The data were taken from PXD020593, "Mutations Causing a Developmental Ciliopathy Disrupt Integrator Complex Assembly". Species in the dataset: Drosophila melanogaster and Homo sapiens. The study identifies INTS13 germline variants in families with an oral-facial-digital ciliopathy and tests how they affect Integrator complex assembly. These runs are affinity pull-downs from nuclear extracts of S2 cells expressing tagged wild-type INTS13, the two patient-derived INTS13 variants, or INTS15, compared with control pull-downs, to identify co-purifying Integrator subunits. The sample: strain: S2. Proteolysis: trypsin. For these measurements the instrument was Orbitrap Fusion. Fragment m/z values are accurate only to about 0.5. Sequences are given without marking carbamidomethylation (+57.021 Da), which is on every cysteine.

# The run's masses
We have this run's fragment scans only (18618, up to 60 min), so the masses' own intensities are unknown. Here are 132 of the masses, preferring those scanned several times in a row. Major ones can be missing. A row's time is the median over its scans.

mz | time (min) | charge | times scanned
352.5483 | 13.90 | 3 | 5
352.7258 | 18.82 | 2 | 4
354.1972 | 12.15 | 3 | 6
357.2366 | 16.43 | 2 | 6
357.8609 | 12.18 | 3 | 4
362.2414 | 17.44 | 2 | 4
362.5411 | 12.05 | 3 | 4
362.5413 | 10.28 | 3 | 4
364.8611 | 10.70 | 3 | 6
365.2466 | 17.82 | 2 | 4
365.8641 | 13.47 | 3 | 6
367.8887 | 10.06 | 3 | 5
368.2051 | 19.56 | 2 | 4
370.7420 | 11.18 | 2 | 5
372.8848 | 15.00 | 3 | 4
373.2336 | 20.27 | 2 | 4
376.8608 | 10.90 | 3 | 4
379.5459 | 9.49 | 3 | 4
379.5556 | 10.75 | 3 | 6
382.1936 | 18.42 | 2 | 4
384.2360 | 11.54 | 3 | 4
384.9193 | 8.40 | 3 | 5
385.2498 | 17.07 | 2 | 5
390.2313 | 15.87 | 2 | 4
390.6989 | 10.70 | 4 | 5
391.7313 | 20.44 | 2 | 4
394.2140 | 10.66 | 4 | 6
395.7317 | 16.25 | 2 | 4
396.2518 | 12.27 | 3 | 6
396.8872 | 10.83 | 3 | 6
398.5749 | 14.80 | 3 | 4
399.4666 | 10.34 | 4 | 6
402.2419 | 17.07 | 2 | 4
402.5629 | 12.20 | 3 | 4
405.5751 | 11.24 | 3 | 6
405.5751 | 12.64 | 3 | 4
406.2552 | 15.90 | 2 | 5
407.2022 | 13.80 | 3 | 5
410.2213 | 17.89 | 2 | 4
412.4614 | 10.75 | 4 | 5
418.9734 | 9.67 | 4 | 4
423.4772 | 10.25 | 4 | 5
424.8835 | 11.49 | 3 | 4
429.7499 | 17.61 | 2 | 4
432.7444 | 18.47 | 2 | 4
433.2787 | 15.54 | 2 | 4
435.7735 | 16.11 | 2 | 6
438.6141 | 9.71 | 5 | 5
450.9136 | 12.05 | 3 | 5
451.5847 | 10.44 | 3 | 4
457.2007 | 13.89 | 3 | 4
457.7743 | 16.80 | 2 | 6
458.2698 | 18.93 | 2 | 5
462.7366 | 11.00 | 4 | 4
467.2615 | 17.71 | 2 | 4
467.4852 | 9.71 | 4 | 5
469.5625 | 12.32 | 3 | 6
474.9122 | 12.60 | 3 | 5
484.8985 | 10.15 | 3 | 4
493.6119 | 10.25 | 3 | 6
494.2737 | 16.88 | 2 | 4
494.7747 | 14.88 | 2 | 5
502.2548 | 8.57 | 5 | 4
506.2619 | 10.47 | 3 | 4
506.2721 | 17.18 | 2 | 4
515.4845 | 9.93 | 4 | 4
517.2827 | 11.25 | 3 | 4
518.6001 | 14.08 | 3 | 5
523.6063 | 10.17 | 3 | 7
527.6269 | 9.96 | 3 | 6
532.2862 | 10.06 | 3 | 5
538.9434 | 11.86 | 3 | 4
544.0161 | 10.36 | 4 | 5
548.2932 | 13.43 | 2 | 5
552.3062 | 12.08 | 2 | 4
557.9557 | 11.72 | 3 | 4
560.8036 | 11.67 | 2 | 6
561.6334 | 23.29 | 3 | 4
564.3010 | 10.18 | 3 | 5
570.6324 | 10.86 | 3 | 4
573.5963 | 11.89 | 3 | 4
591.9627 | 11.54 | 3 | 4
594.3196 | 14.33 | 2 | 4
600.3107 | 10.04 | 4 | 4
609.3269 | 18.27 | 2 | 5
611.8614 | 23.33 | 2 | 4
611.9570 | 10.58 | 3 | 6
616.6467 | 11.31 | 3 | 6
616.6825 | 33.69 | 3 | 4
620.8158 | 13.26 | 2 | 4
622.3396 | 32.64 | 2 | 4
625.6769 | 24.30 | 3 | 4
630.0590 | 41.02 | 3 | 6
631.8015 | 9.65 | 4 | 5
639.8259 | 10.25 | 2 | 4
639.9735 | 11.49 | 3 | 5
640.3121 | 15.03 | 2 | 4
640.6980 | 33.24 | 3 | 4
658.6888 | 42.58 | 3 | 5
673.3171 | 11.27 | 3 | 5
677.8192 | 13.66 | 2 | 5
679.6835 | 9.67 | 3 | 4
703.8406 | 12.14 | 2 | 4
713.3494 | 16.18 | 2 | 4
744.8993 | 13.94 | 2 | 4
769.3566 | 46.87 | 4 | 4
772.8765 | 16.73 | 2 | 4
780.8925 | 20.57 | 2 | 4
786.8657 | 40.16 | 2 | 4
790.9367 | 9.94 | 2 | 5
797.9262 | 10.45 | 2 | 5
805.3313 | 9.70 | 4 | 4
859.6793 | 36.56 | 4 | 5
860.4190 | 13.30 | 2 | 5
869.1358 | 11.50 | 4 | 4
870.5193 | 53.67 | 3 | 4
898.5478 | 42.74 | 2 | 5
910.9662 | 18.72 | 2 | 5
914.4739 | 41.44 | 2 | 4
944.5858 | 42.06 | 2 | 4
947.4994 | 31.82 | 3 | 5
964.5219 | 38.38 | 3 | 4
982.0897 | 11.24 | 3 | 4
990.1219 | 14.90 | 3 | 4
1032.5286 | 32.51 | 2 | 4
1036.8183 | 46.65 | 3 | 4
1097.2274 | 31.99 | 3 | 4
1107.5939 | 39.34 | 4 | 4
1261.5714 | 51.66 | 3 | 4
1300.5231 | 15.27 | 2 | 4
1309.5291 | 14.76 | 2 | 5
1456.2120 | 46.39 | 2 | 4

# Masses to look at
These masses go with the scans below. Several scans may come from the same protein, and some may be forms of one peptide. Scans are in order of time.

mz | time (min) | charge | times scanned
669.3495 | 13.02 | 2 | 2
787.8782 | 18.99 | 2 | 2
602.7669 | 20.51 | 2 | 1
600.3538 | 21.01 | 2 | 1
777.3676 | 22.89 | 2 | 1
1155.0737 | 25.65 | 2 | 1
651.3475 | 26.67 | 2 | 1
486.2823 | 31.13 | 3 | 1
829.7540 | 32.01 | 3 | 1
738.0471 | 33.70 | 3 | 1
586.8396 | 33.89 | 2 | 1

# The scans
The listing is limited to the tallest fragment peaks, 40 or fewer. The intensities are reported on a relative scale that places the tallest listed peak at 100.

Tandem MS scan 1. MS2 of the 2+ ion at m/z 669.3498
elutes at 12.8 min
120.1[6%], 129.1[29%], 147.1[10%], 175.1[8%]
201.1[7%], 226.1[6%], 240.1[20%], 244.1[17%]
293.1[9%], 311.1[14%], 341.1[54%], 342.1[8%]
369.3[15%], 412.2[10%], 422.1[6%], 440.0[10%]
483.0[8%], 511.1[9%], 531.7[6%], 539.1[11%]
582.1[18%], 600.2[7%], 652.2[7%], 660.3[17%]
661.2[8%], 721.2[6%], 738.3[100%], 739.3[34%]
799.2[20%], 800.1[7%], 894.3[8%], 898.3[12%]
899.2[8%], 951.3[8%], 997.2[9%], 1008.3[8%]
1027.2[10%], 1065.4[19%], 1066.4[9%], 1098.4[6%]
Candidate peptides: {"GGSAGGGGVPPQQLR": "90%"}
Peak identities:
120.1[6%] <none>, 129.1[29%] <none>, 147.1[10%] <none>, 175.1[8%] <y1>
201.1[7%] <none>, 226.1[6%] <none>, 240.1[20%] <none>, 244.1[17%] <none>
293.1[9%] <none>, 311.1[14%] <none>, 341.1[54%] <none>, 342.1[8%] <none>
369.3[15%] <none>, 412.2[10%] <none>, 422.1[6%] <none>, 440.0[10%] <none>
483.0[8%] <b8-H2O>, 511.1[9%] <none>, 531.7[6%] <none>, 539.1[11%] <none>
582.1[18%] <b9-H2O>, 600.2[7%] <b9>, 652.2[7%] <none>, 660.3[17%] <parent-H2O^2>
661.2[8%] <none>, 721.2[6%] <y6-NH3>, 738.3[100%] <y6>, 739.3[34%] <y6 M+1>
799.2[20%] <none>, 800.1[7%] <none>, 894.3[8%] <none>, 898.3[12%] <none>
899.2[8%] <none>, 951.3[8%] <y9>, 997.2[9%] <none>, 1008.3[8%] <y10>
1027.2[10%] <none>, 1065.4[19%] <y11>, 1066.4[9%] <y11 M+1>, 1098.4[6%] <none>

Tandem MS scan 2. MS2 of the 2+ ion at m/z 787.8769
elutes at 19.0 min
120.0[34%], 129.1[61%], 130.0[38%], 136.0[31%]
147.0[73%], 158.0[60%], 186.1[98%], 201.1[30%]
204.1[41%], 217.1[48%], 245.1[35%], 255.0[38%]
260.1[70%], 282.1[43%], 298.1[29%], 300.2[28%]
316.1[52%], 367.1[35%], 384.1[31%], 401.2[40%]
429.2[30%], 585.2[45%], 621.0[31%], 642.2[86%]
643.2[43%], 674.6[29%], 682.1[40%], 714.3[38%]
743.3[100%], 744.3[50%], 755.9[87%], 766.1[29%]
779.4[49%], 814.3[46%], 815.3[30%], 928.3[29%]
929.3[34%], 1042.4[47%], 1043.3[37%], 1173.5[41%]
Candidate peptides: {"NASEMNNATGPLDIK": "99%"}
Peak identities:
120.0[34%] <none>, 129.1[61%] <y1-H2O>, 130.0[38%] <none>, 136.0[31%] <none>
147.0[73%] <y1>, 158.0[60%] <a2>, 186.1[98%] <b2>, 201.1[30%] <none>
204.1[41%] <none>, 217.1[48%] <none>, 245.1[35%] <a3>, 255.0[38%] <b3-H2O>
260.1[70%] <y2>, 282.1[43%] <none>, 298.1[29%] <none>, 300.2[28%] <none>
316.1[52%] <none>, 367.1[35%] <none>, 384.1[31%] <b4-H2O>, 401.2[40%] <none>
429.2[30%] <none>, 585.2[45%] <y5>, 621.0[31%] <none>, 642.2[86%] <y6>
643.2[43%] <y6 M+1>, 674.6[29%] <none>, 682.1[40%] <none>, 714.3[38%] <none>
743.3[100%] <y7>, 744.3[50%] <y7 M+1>, 755.9[87%] <none>, 766.1[29%] <none>
779.4[49%] <none>, 814.3[46%] <y8>, 815.3[30%] <y8 M+1>, 928.3[29%] <y9>
929.3[34%] <none>, 1042.4[47%] <y10>, 1043.3[37%] <y10 M+1>, 1173.5[41%] <y11>

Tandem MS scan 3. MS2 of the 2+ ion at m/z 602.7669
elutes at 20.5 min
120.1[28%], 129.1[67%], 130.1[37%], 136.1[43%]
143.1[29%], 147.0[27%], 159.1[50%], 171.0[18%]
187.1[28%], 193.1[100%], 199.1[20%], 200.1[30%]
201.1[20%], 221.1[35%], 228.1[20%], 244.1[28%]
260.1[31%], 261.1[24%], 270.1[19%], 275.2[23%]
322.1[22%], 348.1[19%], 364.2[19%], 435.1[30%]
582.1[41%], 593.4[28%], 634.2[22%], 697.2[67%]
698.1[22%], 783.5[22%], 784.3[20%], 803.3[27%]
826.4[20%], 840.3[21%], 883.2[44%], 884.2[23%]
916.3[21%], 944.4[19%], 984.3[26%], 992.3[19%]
Candidate peptides: {"GYTWDFSSNK": "99%"}
Peak identities:
120.1[28%] <imm. F>, 129.1[67%] <y1-H2O>, 130.1[37%] <none>, 136.1[43%] <imm. Y>
143.1[29%] <none>, 147.0[27%] <y1>, 159.1[50%] <imm. W>, 171.0[18%] <none>
187.1[28%] <none>, 193.1[100%] <a2>, 199.1[20%] <none>, 200.1[30%] <none>
201.1[20%] <none>, 221.1[35%] <b2>, 228.1[20%] <none>, 244.1[28%] <y2-NH3>
260.1[31%] <none>, 261.1[24%] <none>, 270.1[19%] <none>, 275.2[23%] <none>
322.1[22%] <b3>, 348.1[19%] <y3>, 364.2[19%] <none>, 435.1[30%] <y4>
582.1[41%] <y5>, 593.4[28%] <none>, 634.2[22%] <none>, 697.2[67%] <y6>
698.1[22%] <y6 M+1>, 783.5[22%] <none>, 784.3[20%] <none>, 803.3[27%] <none>
826.4[20%] <none>, 840.3[21%] <none>, 883.2[44%] <y7>, 884.2[23%] <y7 M+1>
916.3[21%] <a8>, 944.4[19%] <b8>, 984.3[26%] <y8>, 992.3[19%] <none>

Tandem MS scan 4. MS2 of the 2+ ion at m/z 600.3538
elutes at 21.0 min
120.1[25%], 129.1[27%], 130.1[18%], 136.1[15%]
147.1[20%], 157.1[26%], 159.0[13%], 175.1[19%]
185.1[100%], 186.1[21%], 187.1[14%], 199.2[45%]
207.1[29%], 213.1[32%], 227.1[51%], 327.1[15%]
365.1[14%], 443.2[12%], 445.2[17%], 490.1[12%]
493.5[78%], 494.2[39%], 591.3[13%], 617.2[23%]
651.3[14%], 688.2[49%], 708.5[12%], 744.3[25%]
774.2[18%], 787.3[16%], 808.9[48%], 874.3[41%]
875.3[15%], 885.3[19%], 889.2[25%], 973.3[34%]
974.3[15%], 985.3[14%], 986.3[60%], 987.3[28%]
Candidate peptides: {"LLVSVAGDGQLK": "99%"}
Peak identities:
120.1[25%] <none>, 129.1[27%] <none>, 130.1[18%] <none>, 136.1[15%] <none>
147.1[20%] <y1>, 157.1[26%] <none>, 159.0[13%] <none>, 175.1[19%] <none>
185.1[100%] <none>, 186.1[21%] <none>, 187.1[14%] <none>, 199.2[45%] <a2>
207.1[29%] <none>, 213.1[32%] <none>, 227.1[51%] <b2>, 327.1[15%] <none>
365.1[14%] <none>, 443.2[12%] <none>, 445.2[17%] <y4>, 490.1[12%] <none>
493.5[78%] <none>, 494.2[39%] <b5-H2O>, 591.3[13%] <parent-H2O^2>, 617.2[23%] <y6>
651.3[14%] <none>, 688.2[49%] <y7>, 708.5[12%] <none>, 744.3[25%] <none>
774.2[18%] <none>, 787.3[16%] <y8>, 808.9[48%] <none>, 874.3[41%] <y9>
875.3[15%] <y9 M+1>, 885.3[19%] <none>, 889.2[25%] <none>, 973.3[34%] <y10>
974.3[15%] <y10 M+1>, 985.3[14%] <none>, 986.3[60%] <none>, 987.3[28%] <none>

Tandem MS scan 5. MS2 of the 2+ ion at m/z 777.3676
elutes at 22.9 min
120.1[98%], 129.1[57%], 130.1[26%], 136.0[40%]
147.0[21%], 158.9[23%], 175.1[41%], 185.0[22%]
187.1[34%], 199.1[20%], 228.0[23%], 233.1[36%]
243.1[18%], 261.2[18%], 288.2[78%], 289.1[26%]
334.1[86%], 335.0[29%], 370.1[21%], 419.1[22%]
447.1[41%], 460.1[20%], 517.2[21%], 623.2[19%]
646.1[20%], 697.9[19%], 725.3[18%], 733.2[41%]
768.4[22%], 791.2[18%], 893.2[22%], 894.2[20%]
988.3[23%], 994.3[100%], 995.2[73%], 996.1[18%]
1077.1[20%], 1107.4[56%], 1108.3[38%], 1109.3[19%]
Candidate peptides: {"GEFIITCGTDGDIR": "99%"}
Peak identities:
120.1[98%] <imm. F>, 129.1[57%] <none>, 130.1[26%] <none>, 136.0[40%] <none>
147.0[21%] <none>, 158.9[23%] <a2>, 175.1[41%] <y1>, 185.0[22%] <none>
187.1[34%] <b2>, 199.1[20%] <none>, 228.0[23%] <none>, 233.1[36%] <none>
243.1[18%] <none>, 261.2[18%] <none>, 288.2[78%] <y2>, 289.1[26%] <none>
334.1[86%] <b3>, 335.0[29%] <none>, 370.1[21%] <none>, 419.1[22%] <a4>
447.1[41%] <b4>, 460.1[20%] <y4>, 517.2[21%] <none>, 623.2[19%] <none>
646.1[20%] <none>, 697.9[19%] <none>, 725.3[18%] <none>, 733.2[41%] <y7>
768.4[22%] <parent-H2O^2>, 791.2[18%] <none>, 893.2[22%] <y8>, 894.2[20%] <none>
988.3[23%] <none>, 994.3[100%] <y9>, 995.2[73%] <y9 M+1>, 996.1[18%] <none>
1077.1[20%] <none>, 1107.4[56%] <y10>, 1108.3[38%] <y10 M+1>, 1109.3[19%] <none>

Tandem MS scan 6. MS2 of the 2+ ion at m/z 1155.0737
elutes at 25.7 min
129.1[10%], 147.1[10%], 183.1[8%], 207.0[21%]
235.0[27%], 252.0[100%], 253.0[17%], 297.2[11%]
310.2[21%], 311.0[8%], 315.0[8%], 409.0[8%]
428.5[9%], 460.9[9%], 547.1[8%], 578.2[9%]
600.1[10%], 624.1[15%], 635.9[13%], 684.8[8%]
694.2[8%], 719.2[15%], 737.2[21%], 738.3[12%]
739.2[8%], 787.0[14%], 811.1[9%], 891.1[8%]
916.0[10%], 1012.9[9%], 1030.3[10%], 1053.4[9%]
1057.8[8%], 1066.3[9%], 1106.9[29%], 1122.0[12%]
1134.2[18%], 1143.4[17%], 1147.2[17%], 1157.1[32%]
Candidate peptides: {"HNPSEATPIADYYIIGGTVYK": "90%"}
Peak identities:
129.1[10%] <y1-H2O>, 147.1[10%] <y1>, 183.1[8%] <none>, 207.0[21%] <none>
235.0[27%] <b2-NH3>, 252.0[100%] <b2>, 253.0[17%] <none>, 297.2[11%] <none>
310.2[21%] <y2>, 311.0[8%] <none>, 315.0[8%] <none>, 409.0[8%] <y3>
428.5[9%] <none>, 460.9[9%] <none>, 547.1[8%] <b5-H2O>, 578.2[9%] <none>
600.1[10%] <none>, 624.1[15%] <y6>, 635.9[13%] <b6>, 684.8[8%] <none>
694.2[8%] <none>, 719.2[15%] <b7-H2O>, 737.2[21%] <b7 or y7>, 738.3[12%] <none>
739.2[8%] <none>, 787.0[14%] <y14^2 or b14^2>, 811.1[9%] <none>, 891.1[8%] <none>
916.0[10%] <none>, 1012.9[9%] <none>, 1030.3[10%] <none>, 1053.4[9%] <none>
1057.8[8%] <none>, 1066.3[9%] <none>, 1106.9[29%] <none>, 1122.0[12%] <none>
1134.2[18%] <none>, 1143.4[17%] <none>, 1147.2[17%] <none>, 1157.1[32%] <none>

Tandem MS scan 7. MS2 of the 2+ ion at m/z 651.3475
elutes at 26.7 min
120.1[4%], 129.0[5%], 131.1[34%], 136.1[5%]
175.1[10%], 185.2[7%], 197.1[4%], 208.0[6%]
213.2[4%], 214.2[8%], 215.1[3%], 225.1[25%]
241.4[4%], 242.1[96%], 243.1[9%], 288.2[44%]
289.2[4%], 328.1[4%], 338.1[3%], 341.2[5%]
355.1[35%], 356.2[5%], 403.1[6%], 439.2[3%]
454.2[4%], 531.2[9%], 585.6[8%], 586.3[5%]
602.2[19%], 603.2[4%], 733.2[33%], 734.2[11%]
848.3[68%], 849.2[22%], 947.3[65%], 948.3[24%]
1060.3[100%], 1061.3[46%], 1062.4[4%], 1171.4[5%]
Candidate peptides: {"LQLVDMAQDLR": "99%"}
Peak identities:
120.1[4%] <none>, 129.0[5%] <none>, 131.1[34%] <none>, 136.1[5%] <none>
175.1[10%] <y1>, 185.2[7%] <none>, 197.1[4%] <none>, 208.0[6%] <none>
213.2[4%] <none>, 214.2[8%] <a2>, 215.1[3%] <none>, 225.1[25%] <b2-NH3>
241.4[4%] <none>, 242.1[96%] <b2>, 243.1[9%] <none>, 288.2[44%] <y2>
289.2[4%] <none>, 328.1[4%] <none>, 338.1[3%] <b3-NH3>, 341.2[5%] <none>
355.1[35%] <b3>, 356.2[5%] <b3 M+1>, 403.1[6%] <y3>, 439.2[3%] <none>
454.2[4%] <b4>, 531.2[9%] <y4>, 585.6[8%] <none>, 586.3[5%] <none>
602.2[19%] <y5>, 603.2[4%] <y5 M+1>, 733.2[33%] <y6>, 734.2[11%] <y6 M+1>
848.3[68%] <y7>, 849.2[22%] <y7 M+1>, 947.3[65%] <y8>, 948.3[24%] <y8 M+1>
1060.3[100%] <y9>, 1061.3[46%] <y9 M+1>, 1062.4[4%] <none>, 1171.4[5%] <y10-NH3>

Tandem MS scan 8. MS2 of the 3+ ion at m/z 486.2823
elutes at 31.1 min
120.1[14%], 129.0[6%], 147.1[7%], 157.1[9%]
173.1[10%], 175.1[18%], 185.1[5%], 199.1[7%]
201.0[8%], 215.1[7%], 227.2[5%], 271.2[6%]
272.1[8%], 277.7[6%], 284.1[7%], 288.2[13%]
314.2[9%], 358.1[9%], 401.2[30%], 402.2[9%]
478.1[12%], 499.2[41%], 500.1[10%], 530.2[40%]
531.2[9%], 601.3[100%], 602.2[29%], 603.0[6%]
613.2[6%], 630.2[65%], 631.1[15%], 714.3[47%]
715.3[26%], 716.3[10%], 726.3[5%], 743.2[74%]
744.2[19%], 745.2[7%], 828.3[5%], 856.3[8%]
Candidate peptides: {"QRVDMLLAELLR": "99%"}
Peak identities:
120.1[14%] <none>, 129.0[6%] <none>, 147.1[7%] <none>, 157.1[9%] <y1-H2O>
173.1[10%] <none>, 175.1[18%] <y1>, 185.1[5%] <none>, 199.1[7%] <none>
201.0[8%] <y3^2>, 215.1[7%] <none>, 227.2[5%] <none>, 271.2[6%] <y2-NH3>
272.1[8%] <none>, 277.7[6%] <none>, 284.1[7%] <none>, 288.2[13%] <y2>
314.2[9%] <none>, 358.1[9%] <y6^2>, 401.2[30%] <y3>, 402.2[9%] <y3 M+1>
478.1[12%] <none>, 499.2[41%] <b4>, 500.1[10%] <b4 M+1>, 530.2[40%] <y4>
531.2[9%] <y4 M+1>, 601.3[100%] <y5>, 602.2[29%] <y5 M+1>, 603.0[6%] <none>
613.2[6%] <b5-NH3>, 630.2[65%] <b5>, 631.1[15%] <b5 M+1>, 714.3[47%] <y6>
715.3[26%] <y6 M+1>, 716.3[10%] <none>, 726.3[5%] <b6-NH3>, 743.2[74%] <b6>
744.2[19%] <b6 M+1>, 745.2[7%] <none>, 828.3[5%] <none>, 856.3[8%] <b7>

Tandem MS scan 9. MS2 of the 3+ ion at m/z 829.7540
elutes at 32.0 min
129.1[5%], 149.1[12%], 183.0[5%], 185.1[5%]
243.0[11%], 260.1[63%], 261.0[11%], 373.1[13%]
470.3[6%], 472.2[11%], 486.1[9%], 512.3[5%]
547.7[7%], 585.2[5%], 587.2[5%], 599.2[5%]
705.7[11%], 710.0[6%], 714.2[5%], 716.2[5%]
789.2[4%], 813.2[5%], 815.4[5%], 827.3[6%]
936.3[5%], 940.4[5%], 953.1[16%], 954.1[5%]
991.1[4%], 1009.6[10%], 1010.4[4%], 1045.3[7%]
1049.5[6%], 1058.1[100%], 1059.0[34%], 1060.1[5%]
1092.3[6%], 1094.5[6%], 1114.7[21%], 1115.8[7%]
Candidate peptides: {"MQIPLCDVEVEKSELEDALLR": "90%"}
Peak identities:
129.1[5%] <none>, 149.1[12%] <none>, 183.0[5%] <none>, 185.1[5%] <none>
243.0[11%] <b2-NH3>, 260.1[63%] <b2>, 261.0[11%] <none>, 373.1[13%] <b3>
470.3[6%] <b4>, 472.2[11%] <y4>, 486.1[9%] <none>, 512.3[5%] <none>
547.7[7%] <none>, 585.2[5%] <none>, 587.2[5%] <none>, 599.2[5%] <none>
705.7[11%] <y18^3>, 710.0[6%] <none>, 714.2[5%] <none>, 716.2[5%] <y6>
789.2[4%] <none>, 813.2[5%] <none>, 815.4[5%] <y14^2>, 827.3[6%] <none>
936.3[5%] <none>, 940.4[5%] <none>, 953.1[16%] <y16^2>, 954.1[5%] <none>
991.1[4%] <none>, 1009.6[10%] <y17^2>, 1010.4[4%] <none>, 1045.3[7%] <none>
1049.5[6%] <none>, 1058.1[100%] <y18^2>, 1059.0[34%] <none>, 1060.1[5%] <none>
1092.3[6%] <none>, 1094.5[6%] <none>, 1114.7[21%] <y19^2>, 1115.8[7%] <none>

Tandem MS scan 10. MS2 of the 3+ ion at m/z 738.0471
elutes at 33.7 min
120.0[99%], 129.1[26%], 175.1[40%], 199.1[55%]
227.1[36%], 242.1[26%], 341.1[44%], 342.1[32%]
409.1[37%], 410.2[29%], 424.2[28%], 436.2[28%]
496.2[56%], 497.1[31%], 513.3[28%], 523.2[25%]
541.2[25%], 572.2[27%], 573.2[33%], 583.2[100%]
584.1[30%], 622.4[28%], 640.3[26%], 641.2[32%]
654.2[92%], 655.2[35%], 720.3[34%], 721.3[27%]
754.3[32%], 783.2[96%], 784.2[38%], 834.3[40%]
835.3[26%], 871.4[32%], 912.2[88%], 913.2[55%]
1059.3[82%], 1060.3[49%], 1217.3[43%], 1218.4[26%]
Candidate peptides: {"ILNTVVNLQSAFEEASSYAR": "99%"}
Peak identities:
120.0[99%] <imm. F>, 129.1[26%] <none>, 175.1[40%] <y1>, 199.1[55%] <a2>
227.1[36%] <b2>, 242.1[26%] <none>, 341.1[44%] <b3>, 342.1[32%] <none>
409.1[37%] <y3>, 410.2[29%] <none>, 424.2[28%] <b4-H2O>, 436.2[28%] <none>
496.2[56%] <y4>, 497.1[31%] <none>, 513.3[28%] <a5>, 523.2[25%] <b5-H2O>
541.2[25%] <b5>, 572.2[27%] <none>, 573.2[33%] <none>, 583.2[100%] <y5>
584.1[30%] <y5 M+1>, 622.4[28%] <b6-H2O>, 640.3[26%] <b6>, 641.2[32%] <none>
654.2[92%] <y6>, 655.2[35%] <y6 M+1>, 720.3[34%] <none>, 721.3[27%] <none>
754.3[32%] <b7>, 783.2[96%] <y7>, 784.2[38%] <y7 M+1>, 834.3[40%] <none>
835.3[26%] <none>, 871.4[32%] <none>, 912.2[88%] <y8>, 913.2[55%] <y8 M+1>
1059.3[82%] <y9>, 1060.3[49%] <y9 M+1>, 1217.3[43%] <y11>, 1218.4[26%] <y11 M+1>

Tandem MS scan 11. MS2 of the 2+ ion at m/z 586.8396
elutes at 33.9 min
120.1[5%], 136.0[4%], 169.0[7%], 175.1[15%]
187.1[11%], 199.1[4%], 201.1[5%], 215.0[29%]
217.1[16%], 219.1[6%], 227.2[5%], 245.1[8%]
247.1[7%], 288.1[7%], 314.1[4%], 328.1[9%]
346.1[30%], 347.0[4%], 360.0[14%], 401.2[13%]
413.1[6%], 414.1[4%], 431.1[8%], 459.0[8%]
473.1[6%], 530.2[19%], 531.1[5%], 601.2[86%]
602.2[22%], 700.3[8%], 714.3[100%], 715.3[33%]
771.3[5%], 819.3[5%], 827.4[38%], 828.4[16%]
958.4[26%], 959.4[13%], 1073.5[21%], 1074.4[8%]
Relative to scan 8, the neutral mass is about 284.16 Da lighter. The peaks in common include scan 8's y1, y2, y3, y4, y5 and y6. Shifted by that mass: scan 8's b4 to 215.0 (b2 here), b5 to 346.1 (b3 here), b6 to 459.0 (b4 here).
Candidate peptides: {"VDMLLAELLR": "99%"}
Peak identities:
120.1[5%] <none>, 136.0[4%] <none>, 169.0[7%] <none>, 175.1[15%] <y1>
187.1[11%] <a2>, 199.1[4%] <none>, 201.1[5%] <none>, 215.0[29%] <b2>
217.1[16%] <none>, 219.1[6%] <none>, 227.2[5%] <none>, 245.1[8%] <none>
247.1[7%] <none>, 288.1[7%] <y2>, 314.1[4%] <none>, 328.1[9%] <b3-H2O>
346.1[30%] <b3>, 347.0[4%] <none>, 360.0[14%] <none>, 401.2[13%] <y3>
413.1[6%] <none>, 414.1[4%] <none>, 431.1[8%] <a4>, 459.0[8%] <b4>
473.1[6%] <none>, 530.2[19%] <y4>, 531.1[5%] <y4 M+1>, 601.2[86%] <y5>
602.2[22%] <y5 M+1>, 700.3[8%] <none>, 714.3[100%] <y6>, 715.3[33%] <y6 M+1>
771.3[5%] <none>, 819.3[5%] <none>, 827.4[38%] <y7>, 828.4[16%] <y7 M+1>
958.4[26%] <y8>, 959.4[13%] <y8 M+1>, 1073.5[21%] <y9>, 1074.4[8%] <y9 M+1>

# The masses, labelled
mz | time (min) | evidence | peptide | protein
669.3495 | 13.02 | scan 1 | GGSAGGGGVPPQQLR | RE18252p (Q9VJK4)
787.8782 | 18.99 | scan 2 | NASEMNNATGPLDIK | MED6
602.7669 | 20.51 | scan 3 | GYTWDFSSNK | MED6
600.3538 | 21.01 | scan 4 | LLVSVAGDGQLK | Ctf4
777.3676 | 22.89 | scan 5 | GEFIITCGTDGDIR | Ctf4
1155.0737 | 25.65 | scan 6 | HNPSEATPIADYYIIGGTVYK | MED6
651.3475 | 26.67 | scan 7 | LQLVDMAQDLR | RE18252p (Q9VJK4)
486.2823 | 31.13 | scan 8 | QRVDMLLAELLR | MED6
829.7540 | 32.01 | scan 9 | MQIPLCDVEVEKSELEDALLR | Ctf4
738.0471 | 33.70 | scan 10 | ILNTVVNLQSAFEEASSYAR | MED6
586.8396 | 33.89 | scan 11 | VDMLLAELLR | MED6

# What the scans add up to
- Scans 1 and 7: 2 peptides of RE18252p (Dmel\CG5953, Q9VJK4). These scans cover residues 304-318 and 543-553 of its 701 residues.
- Scans 2, 3, 6, 8, 10 and 11: 6 peptides of Mediator of RNA polymerase II transcription subunit 6 (MED6, Q8MSX2). These scans cover residues 87-107, 119-138, 144-153, 181-192 and 220-234 of its 249 residues.
- Scans 4, 5 and 9: 3 peptides of Chromosome transmission fidelity 4 (Ctf4, Q494K2). These scans cover residues 25-38, 148-159 and 666-686 of its 895 residues.